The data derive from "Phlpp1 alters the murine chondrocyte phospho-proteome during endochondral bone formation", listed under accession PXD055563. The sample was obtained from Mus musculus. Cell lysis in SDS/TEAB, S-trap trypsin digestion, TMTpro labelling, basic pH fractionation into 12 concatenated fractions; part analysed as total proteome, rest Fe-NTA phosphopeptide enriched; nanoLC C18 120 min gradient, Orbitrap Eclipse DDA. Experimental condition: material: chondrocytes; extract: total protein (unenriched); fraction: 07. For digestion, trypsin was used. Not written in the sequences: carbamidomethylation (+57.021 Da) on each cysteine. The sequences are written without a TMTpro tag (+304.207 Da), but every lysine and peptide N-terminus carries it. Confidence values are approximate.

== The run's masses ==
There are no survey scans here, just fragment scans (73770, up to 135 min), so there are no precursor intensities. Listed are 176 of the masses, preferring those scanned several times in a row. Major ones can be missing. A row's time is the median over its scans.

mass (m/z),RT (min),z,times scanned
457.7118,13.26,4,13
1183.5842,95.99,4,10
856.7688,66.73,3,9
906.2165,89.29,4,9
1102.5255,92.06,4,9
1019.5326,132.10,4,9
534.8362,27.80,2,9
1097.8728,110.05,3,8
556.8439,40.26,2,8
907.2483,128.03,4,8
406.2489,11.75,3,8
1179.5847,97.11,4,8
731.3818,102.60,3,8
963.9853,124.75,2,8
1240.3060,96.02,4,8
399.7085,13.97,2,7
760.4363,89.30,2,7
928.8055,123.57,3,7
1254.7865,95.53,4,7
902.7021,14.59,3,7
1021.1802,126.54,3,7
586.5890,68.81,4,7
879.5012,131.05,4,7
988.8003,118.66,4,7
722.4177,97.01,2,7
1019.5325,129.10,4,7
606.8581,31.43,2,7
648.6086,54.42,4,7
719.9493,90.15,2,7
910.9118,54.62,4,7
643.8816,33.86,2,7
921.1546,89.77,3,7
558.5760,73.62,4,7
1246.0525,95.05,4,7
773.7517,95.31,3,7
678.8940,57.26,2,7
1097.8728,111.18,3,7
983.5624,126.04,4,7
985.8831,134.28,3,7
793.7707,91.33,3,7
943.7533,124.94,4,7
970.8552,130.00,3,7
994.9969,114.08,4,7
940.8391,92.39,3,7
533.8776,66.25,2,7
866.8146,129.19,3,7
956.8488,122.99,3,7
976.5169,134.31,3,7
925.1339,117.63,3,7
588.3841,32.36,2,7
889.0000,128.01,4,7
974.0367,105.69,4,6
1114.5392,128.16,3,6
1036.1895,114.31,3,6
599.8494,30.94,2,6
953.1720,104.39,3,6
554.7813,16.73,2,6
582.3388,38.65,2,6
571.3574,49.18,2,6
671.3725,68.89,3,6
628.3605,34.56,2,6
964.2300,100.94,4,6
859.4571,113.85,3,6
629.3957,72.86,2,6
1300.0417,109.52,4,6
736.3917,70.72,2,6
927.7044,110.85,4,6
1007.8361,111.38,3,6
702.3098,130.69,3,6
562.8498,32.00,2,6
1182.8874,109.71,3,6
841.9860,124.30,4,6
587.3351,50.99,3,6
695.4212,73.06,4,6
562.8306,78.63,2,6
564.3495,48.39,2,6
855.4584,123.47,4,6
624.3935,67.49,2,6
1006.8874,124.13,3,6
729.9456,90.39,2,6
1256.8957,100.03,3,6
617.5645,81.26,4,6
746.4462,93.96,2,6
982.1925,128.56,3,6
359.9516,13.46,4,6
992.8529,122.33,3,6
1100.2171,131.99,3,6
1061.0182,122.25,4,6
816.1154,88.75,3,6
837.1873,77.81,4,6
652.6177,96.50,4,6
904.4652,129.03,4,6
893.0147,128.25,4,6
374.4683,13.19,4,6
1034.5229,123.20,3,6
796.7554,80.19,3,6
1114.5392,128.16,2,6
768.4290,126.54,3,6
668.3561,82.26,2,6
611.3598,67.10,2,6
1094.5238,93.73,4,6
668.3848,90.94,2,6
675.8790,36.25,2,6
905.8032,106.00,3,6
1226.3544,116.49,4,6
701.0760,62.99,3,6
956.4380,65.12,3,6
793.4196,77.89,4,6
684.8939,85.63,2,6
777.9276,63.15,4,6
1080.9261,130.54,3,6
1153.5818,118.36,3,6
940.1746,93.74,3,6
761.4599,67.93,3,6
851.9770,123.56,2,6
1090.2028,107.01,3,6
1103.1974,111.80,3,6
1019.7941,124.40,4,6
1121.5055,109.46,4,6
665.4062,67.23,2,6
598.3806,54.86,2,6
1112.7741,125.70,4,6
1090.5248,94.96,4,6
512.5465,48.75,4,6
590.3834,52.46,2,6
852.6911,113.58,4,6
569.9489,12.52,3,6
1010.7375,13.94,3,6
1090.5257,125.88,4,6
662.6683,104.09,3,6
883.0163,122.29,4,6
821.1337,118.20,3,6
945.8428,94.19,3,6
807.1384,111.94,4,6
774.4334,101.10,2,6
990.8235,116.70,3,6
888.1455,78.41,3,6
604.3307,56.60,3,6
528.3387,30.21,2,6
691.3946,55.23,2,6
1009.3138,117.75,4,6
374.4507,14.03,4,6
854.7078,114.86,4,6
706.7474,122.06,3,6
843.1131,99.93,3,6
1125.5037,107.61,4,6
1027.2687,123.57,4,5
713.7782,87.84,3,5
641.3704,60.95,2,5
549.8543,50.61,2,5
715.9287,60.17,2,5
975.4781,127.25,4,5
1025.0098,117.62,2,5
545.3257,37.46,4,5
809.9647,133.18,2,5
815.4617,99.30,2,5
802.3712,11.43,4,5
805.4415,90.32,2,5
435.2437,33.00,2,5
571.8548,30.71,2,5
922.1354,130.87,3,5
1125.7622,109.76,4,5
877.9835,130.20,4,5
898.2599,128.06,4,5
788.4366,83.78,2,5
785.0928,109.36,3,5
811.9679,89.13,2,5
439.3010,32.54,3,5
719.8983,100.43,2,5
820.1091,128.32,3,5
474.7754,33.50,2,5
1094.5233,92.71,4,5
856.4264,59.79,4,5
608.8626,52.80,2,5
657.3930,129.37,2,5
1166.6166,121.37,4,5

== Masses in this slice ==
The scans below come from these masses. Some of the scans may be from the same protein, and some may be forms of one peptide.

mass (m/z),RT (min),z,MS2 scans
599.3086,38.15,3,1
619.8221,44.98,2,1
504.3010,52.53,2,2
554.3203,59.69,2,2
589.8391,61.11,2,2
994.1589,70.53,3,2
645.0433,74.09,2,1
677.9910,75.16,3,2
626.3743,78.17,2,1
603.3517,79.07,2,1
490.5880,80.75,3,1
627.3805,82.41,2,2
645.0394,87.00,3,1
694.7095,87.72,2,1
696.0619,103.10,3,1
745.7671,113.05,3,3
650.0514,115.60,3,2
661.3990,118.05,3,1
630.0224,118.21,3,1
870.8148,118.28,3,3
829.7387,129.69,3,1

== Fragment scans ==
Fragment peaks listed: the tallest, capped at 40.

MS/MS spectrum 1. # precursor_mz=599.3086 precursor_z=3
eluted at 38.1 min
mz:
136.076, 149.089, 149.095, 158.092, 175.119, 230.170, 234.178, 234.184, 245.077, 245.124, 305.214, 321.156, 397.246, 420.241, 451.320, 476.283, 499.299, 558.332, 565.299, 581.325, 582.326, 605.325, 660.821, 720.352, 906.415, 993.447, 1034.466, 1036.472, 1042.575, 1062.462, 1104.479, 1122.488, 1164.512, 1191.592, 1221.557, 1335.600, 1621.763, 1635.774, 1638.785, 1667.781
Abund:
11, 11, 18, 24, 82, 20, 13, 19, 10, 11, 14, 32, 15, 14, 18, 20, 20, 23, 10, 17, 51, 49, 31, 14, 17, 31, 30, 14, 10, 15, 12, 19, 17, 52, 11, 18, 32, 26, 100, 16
Rank 1: RNVESGEDELTSR (high, 99%)
From: Serine/threonine-protein phosphatase PGAM5, mitochondrial (Pgam5, Q8BX10)
Assignments:
ion	m/z
y1-NH3	158.09
y1	175.12
int ED	245.08
y2-NH3	245.12
whole tag	305.21
y4	476.28
b2-NH3	558.33
y5	605.33
b9++	660.82
y6	720.35
y8	906.42
y9	993.45
y10-H2O	1104.48
y10	1122.49
b8	1191.59
y11	1221.56
y12	1335.60

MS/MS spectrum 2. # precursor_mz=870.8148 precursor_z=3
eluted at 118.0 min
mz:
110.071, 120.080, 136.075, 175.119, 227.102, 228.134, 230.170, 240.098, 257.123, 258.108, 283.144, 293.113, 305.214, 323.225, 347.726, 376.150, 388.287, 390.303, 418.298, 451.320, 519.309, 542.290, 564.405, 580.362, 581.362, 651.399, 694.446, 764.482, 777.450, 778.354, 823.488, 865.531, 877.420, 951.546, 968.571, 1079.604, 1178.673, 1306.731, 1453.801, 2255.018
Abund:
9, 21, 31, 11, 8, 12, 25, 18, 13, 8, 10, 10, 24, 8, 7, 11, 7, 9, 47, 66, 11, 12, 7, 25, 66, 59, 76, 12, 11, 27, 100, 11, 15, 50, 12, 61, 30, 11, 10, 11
Rank 1: LYLEQQVQFYETIAEK (high, 99%)
From: Sorting nexin-9 (Snx9, Q91VH2)
Assignments:
ion	m/z
Imm-F	120.08
Imm-Y	136.08
int QV	228.13
int EQ-H2O	240.10
int QQ	257.12
int EQ	258.11
int YE	293.11
whole tag	305.21
a1	390.30
b1	418.30
y1	451.32
y2	580.36
b2	581.36
y3	651.40
b3	694.45
y4	764.48
b4	823.49
y5	865.53
b5	951.55
b6	1079.60
b7	1178.67
b8	1306.73
b9	1453.80

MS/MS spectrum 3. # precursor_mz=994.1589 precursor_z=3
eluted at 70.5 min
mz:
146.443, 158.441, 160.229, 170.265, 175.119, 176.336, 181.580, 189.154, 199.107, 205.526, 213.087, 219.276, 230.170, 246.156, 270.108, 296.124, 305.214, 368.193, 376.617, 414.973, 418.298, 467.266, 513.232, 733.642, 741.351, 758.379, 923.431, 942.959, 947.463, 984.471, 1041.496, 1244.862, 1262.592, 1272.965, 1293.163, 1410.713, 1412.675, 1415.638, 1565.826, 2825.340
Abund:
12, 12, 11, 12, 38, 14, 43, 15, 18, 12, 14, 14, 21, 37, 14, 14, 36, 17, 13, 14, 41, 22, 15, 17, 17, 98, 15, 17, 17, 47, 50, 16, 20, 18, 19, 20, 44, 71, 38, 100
Rank 1: IVERPYSGFPDASSEGPEPTQGEAR (fairly high, 90%)
From: Caveolae-associated protein 1 (Cavin1, O54724)
Assignments:
ion	m/z
y1	175.12
int PT	199.11
int PD	213.09
y2	246.16
whole tag	305.21
b1	418.30
int PTQGE	513.23
y7-NH3	741.35
y7	758.38
y9	984.47
y10	1041.50
y14	1415.64
b11	1565.83

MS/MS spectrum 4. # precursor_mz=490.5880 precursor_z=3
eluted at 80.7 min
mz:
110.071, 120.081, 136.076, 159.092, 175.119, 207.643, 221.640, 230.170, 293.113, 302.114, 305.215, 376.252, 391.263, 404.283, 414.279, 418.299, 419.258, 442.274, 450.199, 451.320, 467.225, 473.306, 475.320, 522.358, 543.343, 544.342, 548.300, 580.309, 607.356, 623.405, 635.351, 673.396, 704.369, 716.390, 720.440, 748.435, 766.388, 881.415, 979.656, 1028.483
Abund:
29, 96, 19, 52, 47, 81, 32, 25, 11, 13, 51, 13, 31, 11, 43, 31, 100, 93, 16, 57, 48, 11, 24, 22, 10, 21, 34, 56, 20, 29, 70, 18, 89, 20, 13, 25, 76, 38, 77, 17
Rank 1: HFDWLYER (high, 99%)
From: Sorting nexin-9 (Snx9, Q91VH2)
Assignments:
ion	m/z
Imm-H	110.07
Imm-F	120.08
Imm-Y	136.08
Imm-W	159.09
y1	175.12
b1++	221.64
int YE	293.11
int DW	302.11
whole tag	305.22
a1	414.28
b1	442.27
y3-NH3	450.20
y3	467.23
y4	580.31
b3	704.37
y5	766.39
y6	881.42
y7	1028.48

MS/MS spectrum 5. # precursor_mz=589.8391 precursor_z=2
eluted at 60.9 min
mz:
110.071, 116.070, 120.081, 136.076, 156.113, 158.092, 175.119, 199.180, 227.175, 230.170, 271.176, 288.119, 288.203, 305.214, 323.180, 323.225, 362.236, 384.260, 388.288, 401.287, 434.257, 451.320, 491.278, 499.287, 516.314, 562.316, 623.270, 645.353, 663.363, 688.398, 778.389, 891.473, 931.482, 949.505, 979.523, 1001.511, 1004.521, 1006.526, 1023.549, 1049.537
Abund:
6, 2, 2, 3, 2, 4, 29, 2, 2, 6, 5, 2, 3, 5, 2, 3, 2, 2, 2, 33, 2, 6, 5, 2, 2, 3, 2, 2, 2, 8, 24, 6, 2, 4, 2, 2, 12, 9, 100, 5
Rank 1: GEATDLLR (high, 99%)
From: Caveolae-associated protein 1 (Cavin1, O54724)
Assignments:
ion	m/z
y1-NH3	158.09
y1	175.12
int LL-CO	199.18
int LL	227.18
y2-NH3	271.18
int ATD	288.12
y2	288.20
whole tag	305.21
b1	362.24
y3-NH3	384.26
y3	401.29
b2	491.28
y4-NH3	499.29
y4	516.31
b3	562.32
b4-H2O	645.35
b4	663.36
y6	688.40
b5	778.39
b6	891.47

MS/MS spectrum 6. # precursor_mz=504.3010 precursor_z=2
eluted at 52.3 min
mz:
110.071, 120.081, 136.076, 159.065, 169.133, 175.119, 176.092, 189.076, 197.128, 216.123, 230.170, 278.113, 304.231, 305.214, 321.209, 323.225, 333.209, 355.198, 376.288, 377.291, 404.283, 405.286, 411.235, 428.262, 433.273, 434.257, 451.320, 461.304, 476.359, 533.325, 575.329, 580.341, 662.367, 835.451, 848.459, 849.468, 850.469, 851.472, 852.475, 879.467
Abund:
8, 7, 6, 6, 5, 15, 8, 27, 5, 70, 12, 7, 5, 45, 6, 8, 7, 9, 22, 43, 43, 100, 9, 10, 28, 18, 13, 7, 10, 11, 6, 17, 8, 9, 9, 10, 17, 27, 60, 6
Rank 1: not identified

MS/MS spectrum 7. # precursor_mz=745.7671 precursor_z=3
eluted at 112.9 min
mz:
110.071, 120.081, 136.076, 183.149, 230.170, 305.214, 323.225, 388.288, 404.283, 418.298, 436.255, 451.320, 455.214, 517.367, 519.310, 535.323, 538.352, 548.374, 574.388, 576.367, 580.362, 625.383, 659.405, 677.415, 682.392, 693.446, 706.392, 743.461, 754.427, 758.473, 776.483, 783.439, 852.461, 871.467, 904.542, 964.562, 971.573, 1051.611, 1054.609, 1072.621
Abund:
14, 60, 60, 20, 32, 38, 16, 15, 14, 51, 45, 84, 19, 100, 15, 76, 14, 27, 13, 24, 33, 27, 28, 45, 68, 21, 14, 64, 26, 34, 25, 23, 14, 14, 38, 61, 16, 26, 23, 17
Rank 1: SALTVQFVTGSFIEK (high, 99%)
From: Ras-related protein Rap-2b (Rap2b, P61226)
Assignments:
ion	m/z
Imm-F	120.08
whole tag	305.21
y1	451.32
a3	548.37
b3	576.37
y2	580.36
b4-H2O	659.41
b4	677.42
y3	693.45
b5-H2O	758.47
b5	776.48
b6	904.54
b7	1051.61

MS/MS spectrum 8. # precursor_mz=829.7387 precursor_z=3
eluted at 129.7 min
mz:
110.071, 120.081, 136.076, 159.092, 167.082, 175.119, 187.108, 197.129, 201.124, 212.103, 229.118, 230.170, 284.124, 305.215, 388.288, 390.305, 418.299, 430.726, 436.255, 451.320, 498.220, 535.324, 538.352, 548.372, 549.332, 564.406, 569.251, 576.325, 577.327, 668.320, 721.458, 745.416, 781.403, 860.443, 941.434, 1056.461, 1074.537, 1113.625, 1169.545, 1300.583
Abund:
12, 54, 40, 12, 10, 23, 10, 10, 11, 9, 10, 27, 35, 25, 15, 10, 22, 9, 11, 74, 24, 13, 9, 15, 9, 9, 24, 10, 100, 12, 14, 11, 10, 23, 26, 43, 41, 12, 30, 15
Rank 1: GSQPADVDLMIDCLVSCFR (high, 99%)
From: Neurofibromin (Nf1, Q04690)
Assignments:
ion	m/z
Imm-F	120.08
y1	175.12
int VS	187.11
int DL-CO	201.12
int DL	229.12
int PAD	284.12
whole tag	305.22
int PADVD	498.22
a3	549.33
y4	569.25
b3	577.33
y5	668.32
b5	745.42
y6	781.40
b6	860.44
y7	941.43
y8	1056.46
b8	1074.54
y9	1169.55
y10	1300.58

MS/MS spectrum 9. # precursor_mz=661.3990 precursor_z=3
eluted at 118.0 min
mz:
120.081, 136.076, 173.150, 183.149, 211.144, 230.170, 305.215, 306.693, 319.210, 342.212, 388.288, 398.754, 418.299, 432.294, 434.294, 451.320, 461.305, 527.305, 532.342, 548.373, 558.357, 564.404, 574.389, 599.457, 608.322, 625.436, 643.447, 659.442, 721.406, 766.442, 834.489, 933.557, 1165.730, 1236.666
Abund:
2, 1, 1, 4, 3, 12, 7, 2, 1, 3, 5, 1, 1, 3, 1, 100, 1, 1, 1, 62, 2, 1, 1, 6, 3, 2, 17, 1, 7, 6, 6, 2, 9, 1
Rank 1: TSDLIVLGLPW[Dioxidation]K (fairly high, 85%); alternatively anything else (very low, 15%)
From: TAR DNA-binding protein 43 (Tardbp, Q921F2)
Assignments:
ion	m/z
int LP-CO	183.15
int LP	211.14
whole tag	305.22
y1-NH3	434.29
y1	451.32
b3	608.32
b4	721.41
y3	766.44
b5	834.49
b6	933.56

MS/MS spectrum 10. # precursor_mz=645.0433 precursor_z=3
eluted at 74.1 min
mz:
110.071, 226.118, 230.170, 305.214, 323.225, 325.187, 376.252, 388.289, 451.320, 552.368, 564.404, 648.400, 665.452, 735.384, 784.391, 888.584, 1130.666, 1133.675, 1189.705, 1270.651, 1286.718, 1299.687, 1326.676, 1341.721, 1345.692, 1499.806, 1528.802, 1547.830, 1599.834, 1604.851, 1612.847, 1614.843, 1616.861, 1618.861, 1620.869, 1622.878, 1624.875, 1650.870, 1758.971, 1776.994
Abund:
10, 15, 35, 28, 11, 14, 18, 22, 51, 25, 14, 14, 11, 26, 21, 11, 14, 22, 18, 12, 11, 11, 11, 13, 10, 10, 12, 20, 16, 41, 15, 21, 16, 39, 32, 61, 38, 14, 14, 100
Rank 1: ADD[Dehydrated]GRPFPQVIK (very low, 20%); alternatively AD[Dehydrated]DGRPFPQVIK (very low, 20%); alternatively anything else (low, 60%)
From: Fructose-bisphosphate aldolase A (Aldoa, P05064), if the peptide is right
Assignments, taking the likeliest candidate:
ion	m/z
whole tag	305.21
b1	376.25
y1	451.32
y2	564.40
b5-NH3	784.39
y5	888.58
b9	1270.65

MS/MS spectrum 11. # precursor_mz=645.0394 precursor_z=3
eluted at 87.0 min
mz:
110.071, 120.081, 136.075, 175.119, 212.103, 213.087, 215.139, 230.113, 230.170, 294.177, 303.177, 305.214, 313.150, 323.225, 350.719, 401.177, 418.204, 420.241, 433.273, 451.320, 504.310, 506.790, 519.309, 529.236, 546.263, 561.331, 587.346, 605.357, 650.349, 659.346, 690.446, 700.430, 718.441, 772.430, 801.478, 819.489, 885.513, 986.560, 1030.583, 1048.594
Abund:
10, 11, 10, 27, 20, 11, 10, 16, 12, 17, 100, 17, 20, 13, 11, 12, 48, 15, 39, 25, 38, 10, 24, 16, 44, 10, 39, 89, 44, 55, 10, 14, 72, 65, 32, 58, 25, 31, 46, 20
Rank 1: QATLTQTLLIQN[Deamidated]GAR (high, 98%)
From: Integrin alpha-5 (Itga5, P11688)
Assignments:
ion	m/z
y1	175.12
int TQ-H2O	212.10
int TL	215.14
int TQ	230.11
y3	303.18
whole tag	305.21
y4-NH3	401.18
y4	418.20
b1	433.27
b2	504.31
y5-NH3	529.24
y5	546.26
b3-H2O	587.35
b3	605.36
y6	659.35
a4	690.45
b4-H2O	700.43
b4	718.44
y7	772.43
b5-H2O	801.48
b5	819.49
y8	885.51
y9	986.56
b7-H2O	1030.58
b7	1048.59

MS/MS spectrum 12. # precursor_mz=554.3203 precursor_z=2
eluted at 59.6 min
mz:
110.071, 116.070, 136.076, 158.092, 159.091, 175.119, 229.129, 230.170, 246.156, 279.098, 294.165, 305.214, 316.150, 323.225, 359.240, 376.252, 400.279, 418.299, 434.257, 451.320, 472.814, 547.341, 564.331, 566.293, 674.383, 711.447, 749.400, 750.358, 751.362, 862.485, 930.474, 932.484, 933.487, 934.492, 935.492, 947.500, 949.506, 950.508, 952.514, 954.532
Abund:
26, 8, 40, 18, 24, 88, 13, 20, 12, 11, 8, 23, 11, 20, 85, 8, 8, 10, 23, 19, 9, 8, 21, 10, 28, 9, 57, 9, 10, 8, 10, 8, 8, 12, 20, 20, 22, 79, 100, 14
Rank 1: ELSDIAR (medium, 65%); alternatively ELSDLAR (very low, 35%)
From: a variant or close relative of Fructose-bisphosphate aldolase A (Aldoa, P05064)
Assignments, taking the likeliest candidate:
ion	m/z
y1-NH3	158.09
y1	175.12
y2-NH3	229.13
y2	246.16
whole tag	305.21
int LSD	316.15
y3	359.24
b1	434.26
b2	547.34
y6	674.38
b4	749.40
b5	862.49

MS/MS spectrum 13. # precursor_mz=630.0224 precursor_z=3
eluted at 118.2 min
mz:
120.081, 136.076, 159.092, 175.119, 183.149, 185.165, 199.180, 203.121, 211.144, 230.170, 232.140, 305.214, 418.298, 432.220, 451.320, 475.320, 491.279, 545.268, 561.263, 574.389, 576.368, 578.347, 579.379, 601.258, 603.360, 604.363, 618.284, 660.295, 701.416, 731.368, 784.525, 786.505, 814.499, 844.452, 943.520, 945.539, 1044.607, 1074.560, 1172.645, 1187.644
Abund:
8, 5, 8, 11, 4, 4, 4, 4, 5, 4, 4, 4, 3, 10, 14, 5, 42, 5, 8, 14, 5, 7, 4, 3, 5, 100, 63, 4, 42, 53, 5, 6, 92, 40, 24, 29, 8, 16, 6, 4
Rank 1: ADIPLMVIIGEQER (high, 99%)
From: Histidine--tRNA ligase, mitochondrial (Hars2, Q99KK9)
Assignments:
ion	m/z
y1	175.12
int IP-CO	183.15
int IP	211.14
whole tag	305.21
y3	432.22
b2	491.28
y4	561.26
a3	576.37
y5-NH3	601.26
b3	604.36
y5	618.28
b4	701.42
y6	731.37
a5	786.51
b5	814.50
y7	844.45
y8	943.52
b6	945.54
b7	1044.61
y9	1074.56
y10	1187.64

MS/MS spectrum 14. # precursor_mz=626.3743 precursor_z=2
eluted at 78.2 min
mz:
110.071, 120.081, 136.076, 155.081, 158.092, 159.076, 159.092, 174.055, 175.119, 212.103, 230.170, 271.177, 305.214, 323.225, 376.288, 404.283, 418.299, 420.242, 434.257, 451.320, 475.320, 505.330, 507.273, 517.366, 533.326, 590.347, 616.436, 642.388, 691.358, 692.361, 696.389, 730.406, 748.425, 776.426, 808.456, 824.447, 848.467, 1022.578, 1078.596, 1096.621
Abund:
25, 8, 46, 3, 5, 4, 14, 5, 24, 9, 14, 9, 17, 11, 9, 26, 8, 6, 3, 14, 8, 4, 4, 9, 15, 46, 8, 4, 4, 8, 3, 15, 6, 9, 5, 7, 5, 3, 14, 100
Rank 1: VLVLTSCR (fairly high, 95%)
From: F-actin-uncapping protein LRRC16A (Carmil1, Q6EDY6)
Assignments:
ion	m/z
y1-NH3	158.09
y1	175.12
whole tag	305.21
a1	376.29
b1	404.28
b2	517.37
b3	616.44
y7	848.47

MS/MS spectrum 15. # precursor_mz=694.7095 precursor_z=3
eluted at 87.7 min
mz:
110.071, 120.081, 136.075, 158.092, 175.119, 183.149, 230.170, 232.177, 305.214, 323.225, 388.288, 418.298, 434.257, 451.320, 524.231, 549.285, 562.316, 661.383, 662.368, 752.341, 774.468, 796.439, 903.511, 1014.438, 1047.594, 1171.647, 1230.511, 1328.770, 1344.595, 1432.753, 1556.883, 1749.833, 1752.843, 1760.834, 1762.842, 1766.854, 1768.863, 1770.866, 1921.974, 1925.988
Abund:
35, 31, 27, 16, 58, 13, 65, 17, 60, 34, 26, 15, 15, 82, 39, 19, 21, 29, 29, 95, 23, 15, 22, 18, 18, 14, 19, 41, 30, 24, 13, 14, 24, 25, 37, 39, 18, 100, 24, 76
Rank 1: KLSEFDVEMSMR at M+2 (medium, 80%); alternatively anything else (very low, 20%)
From: Thimet oligopeptidase (Thop1, Q8C1A5), if the peptide is right
Assignments:
ion	m/z
Imm-F	120.08
y1-NH3	158.09
y1	175.12
whole tag	305.21
y4	524.23
y6	752.34
y8	1014.44
y10	1230.51
b6	1328.77
b8	1556.88

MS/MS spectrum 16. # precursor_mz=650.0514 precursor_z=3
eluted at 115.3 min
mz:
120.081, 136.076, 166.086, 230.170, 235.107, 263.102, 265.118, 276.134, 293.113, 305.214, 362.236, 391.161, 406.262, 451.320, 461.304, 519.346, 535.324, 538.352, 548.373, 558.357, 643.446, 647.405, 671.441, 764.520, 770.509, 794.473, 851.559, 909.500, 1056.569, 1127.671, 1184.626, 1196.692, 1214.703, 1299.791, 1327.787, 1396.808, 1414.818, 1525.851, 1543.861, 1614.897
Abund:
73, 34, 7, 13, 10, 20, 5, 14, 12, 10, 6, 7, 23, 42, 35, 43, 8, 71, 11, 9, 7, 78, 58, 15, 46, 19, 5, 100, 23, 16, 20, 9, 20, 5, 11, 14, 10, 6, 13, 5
Rank 1: TIQFDFQILSK (high, 99%)
From: Integrin alpha-5 (Itga5, P11688)
Assignments:
ion	m/z
Imm-F	120.08
int FD-CO	235.11
int FD	263.10
int QF	276.13
whole tag	305.21
int QFD	391.16
b1	406.26
y1	451.32
b2	519.35
y2	538.35
b3	647.41
y4	764.52
b4	794.47
b5	909.50
b6	1056.57
b7	1184.63
y10-NH3	1525.85

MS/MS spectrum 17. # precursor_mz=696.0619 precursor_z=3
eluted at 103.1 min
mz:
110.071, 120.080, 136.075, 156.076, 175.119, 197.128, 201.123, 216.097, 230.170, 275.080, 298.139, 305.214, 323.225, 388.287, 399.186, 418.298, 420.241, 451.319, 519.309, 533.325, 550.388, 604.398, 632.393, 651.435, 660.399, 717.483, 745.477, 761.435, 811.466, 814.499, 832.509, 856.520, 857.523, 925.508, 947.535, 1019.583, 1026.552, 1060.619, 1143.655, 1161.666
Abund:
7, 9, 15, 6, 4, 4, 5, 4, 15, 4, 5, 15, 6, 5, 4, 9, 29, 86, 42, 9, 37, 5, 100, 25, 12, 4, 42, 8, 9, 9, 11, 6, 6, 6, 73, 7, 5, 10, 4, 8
Rank 1: DVLLSDLTNCTVK (high, 99%)
From: Tubulin-specific chaperone C (Tbcc, Q8VCN9)
Assignments:
ion	m/z
int LS	201.12
int TN	216.10
int NC	275.08
whole tag	305.21
b1	420.24
y1	451.32
b2	519.31
y2	550.39
a3	604.40
b3	632.39
y3	651.44
a4	717.48
b4	745.48
y4	811.47
b5-H2O	814.50
b5	832.51
y5	925.51
b6	947.54
y6	1026.55
b7	1060.62
b8-H2O	1143.66
b8	1161.67

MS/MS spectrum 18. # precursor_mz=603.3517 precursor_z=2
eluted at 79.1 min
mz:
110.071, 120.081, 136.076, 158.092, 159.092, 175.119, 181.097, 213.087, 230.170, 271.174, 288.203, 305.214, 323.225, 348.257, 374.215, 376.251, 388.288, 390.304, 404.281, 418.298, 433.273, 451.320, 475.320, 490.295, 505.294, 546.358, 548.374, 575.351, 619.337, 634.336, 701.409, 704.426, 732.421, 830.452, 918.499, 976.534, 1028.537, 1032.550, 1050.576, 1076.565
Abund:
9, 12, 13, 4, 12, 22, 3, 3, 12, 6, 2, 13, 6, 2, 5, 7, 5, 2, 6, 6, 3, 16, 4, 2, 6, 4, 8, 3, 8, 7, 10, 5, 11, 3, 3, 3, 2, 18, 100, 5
Rank 1: AEGGLWLR (high, 99%)
From: Cytochrome P450, family 4, subfamily f, polypeptide 37 (Cyp4f37, Q3V1F1)
Assignments:
ion	m/z
y1-NH3	158.09
Imm-W	159.09
y1	175.12
y2-NH3	271.17
y2	288.20
whole tag	305.21
a1	348.26
b1	376.25
b2	505.29
b4	619.34
y6	701.41
a5	704.43
b5	732.42
y7	830.45
b6	918.50

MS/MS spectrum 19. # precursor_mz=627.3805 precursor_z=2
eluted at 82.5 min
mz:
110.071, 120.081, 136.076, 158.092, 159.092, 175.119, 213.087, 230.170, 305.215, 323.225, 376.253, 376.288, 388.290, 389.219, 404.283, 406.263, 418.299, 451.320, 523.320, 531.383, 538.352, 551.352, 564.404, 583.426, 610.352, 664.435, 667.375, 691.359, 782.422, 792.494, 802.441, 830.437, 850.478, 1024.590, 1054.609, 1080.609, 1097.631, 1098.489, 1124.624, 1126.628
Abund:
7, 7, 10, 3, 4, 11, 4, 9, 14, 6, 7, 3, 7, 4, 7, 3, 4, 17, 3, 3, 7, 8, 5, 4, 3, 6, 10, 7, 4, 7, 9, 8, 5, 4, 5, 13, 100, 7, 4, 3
Rank 1: VFLQVTSR (high, 99%)
From: Tubulin-specific chaperone C (Tbcc, Q8VCN9)
Assignments:
ion	m/z
Imm-F	120.08
y1-NH3	158.09
y1	175.12
whole tag	305.22
a1	376.29
b1	404.28
b2	551.35
b3	664.44
b4	792.49
y7	850.48

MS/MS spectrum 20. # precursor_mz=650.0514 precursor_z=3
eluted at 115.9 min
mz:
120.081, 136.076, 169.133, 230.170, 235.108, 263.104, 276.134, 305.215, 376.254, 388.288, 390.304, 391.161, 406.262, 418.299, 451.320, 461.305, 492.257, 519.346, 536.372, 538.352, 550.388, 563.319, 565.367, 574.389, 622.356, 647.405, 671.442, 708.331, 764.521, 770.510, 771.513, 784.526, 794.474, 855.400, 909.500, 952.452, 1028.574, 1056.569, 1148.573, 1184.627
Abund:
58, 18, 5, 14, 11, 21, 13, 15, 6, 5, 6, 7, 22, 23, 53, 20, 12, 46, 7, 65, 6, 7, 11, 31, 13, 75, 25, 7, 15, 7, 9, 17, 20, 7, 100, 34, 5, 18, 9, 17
The same precursor as scan 16. The peaks in common include that scan's b3, b4, b5, b6, b7, y1, y2 and y4.
Rank 1: TIQFDFQILSK (high, 99%)
From: Integrin alpha-5 (Itga5, P11688)
Assignments:
ion	m/z
Imm-F	120.08
int FD-CO	235.11
int FD	263.10
int QF	276.13
whole tag	305.22
int QFD	391.16
b1	406.26
y1	451.32
b2	519.35
y2	538.35
b3	647.41
y4	764.52
b4	794.47
b5	909.50
a6	1028.57
b6	1056.57
b7	1184.63

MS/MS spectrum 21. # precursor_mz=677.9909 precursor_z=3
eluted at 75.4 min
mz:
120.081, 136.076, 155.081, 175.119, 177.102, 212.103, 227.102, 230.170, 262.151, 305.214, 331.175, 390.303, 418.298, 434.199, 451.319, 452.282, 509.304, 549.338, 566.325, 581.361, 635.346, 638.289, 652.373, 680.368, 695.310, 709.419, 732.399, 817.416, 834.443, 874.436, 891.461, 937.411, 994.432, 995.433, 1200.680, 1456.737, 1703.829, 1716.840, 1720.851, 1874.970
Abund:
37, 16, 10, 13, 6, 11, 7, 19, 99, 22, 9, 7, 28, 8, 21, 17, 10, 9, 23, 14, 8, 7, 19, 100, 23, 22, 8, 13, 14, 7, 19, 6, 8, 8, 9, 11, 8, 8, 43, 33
Rank 1: FGGNPGGFGNQGGFGN[Deamidated]SR (high, 99%)
From: TAR DNA-binding protein 43 (Tardbp, Q921F2)
Assignments:
ion	m/z
Imm-F	120.08
int PG	155.08
y1	175.12
int NP	212.10
y2	262.15
whole tag	305.21
y4	434.20
b1	452.28
b2	509.30
b3	566.33
y6	638.29
a4	652.37
b4	680.37
y7	695.31
b6-NH3	817.42
b6	834.44
b7-NH3	874.44
b7	891.46
y9	937.41
y10	994.43
y10 isotope	995.43

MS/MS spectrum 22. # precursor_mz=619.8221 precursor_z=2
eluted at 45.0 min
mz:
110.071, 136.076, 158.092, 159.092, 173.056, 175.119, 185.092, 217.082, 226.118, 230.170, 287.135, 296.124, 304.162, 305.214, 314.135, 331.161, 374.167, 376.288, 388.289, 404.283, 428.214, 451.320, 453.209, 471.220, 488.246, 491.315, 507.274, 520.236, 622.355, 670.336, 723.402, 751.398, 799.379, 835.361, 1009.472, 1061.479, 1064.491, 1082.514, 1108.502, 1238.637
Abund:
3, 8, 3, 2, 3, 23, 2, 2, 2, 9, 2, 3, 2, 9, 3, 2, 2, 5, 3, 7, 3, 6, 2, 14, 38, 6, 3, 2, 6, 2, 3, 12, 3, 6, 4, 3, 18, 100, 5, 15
Rank 1: VSMEPSER (high, 99%)
From: F-actin-uncapping protein LRRC16A (Carmil1, Q6EDY6)
Assignments:
ion	m/z
y1-NH3	158.09
y1	175.12
y2-NH3	287.14
int EPS-H2O	296.12
y2	304.16
whole tag	305.21
int EPS	314.14
y3-NH3	374.17
a1	376.29
b1	404.28
y4-NH3	471.22
y4	488.25
b2	491.32
b3	622.36
a4	723.40
b4	751.40
y7	835.36
precursor	1238.64

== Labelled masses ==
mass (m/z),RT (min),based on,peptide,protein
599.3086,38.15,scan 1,RNVESGEDELTSR,Pgam5
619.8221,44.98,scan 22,VSMEPSER,Carmil1
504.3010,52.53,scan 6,unknown,-
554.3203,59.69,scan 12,ELSDIAR (I or L uncertain),a variant or close relative of Aldoa
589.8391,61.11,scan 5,GEATDLLR,Cavin1
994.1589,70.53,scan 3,IVERPYSGFPDASSEGPEPTQGEAR,Cavin1
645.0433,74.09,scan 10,ADD[Dehydrated]GRPFPQVIK (only a guess),"Aldoa, if the peptide is right"
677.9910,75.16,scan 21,FGGNPGGFGNQGGFGN[Deamidated]SR,Tardbp
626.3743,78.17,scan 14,VLVLTSCR,Carmil1
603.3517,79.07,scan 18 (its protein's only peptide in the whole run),AEGGLWLR,Cyp4f37 (rests on one peptide)
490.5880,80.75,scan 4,HFDWLYER,Snx9
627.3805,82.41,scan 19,VFLQVTSR,Tbcc
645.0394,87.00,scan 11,QATLTQTLLIQN[Deamidated]GAR,Itga5
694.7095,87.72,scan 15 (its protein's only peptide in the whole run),KLSEFDVEMSMR at M+2 (uncertain),"Thop1, if the peptide is right (rests on one peptide)"
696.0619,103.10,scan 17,DVLLSDLTNCTVK,Tbcc
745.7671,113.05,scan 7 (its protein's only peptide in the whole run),SALTVQFVTGSFIEK,Rap2b (rests on one peptide)
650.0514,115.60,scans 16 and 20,TIQFDFQILSK,Itga5
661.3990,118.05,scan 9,TSDLIVLGLPW[Dioxidation]K,Tardbp
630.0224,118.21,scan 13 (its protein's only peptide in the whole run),ADIPLMVIIGEQER,Hars2 (rests on one peptide)
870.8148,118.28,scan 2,LYLEQQVQFYETIAEK,Snx9
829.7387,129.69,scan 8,GSQPADVDLMIDCLVSCFR,Nf1

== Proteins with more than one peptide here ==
- Scans 2 and 4: 2 peptides of Sorting nexin-9 (Snx9, Q91VH2). These scans cover residues 289-296 and 569-584 of its 595 residues.
- Scans 3 and 5: 2 peptides of Caveolae-associated protein 1 (Cavin1, O54724). These scans cover residues 8-32 and 358-365 of its 392 residues.
- Scans 9 and 21: 2 peptides of TAR DNA-binding protein 43 (Tardbp, Q921F2). These scans cover residues 103-114 and 276-293 of its 414 residues.
- Scans 11, 16 and 20: 2 peptides of Integrin alpha-5 (Itga5, P11688). These scans cover residues 570-584 and 763-773 of its 1053 residues.
- Scans 14 and 22: 2 peptides of F-actin-uncapping protein LRRC16A (Carmil1, Q6EDY6). These scans cover residues 45-52 and 130-137 of its 1374 residues.
- Scans 17 and 19: 2 peptides of Tubulin-specific chaperone C (Tbcc, Q8VCN9). These scans cover residues 200-212 and 266-273 of its 341 residues.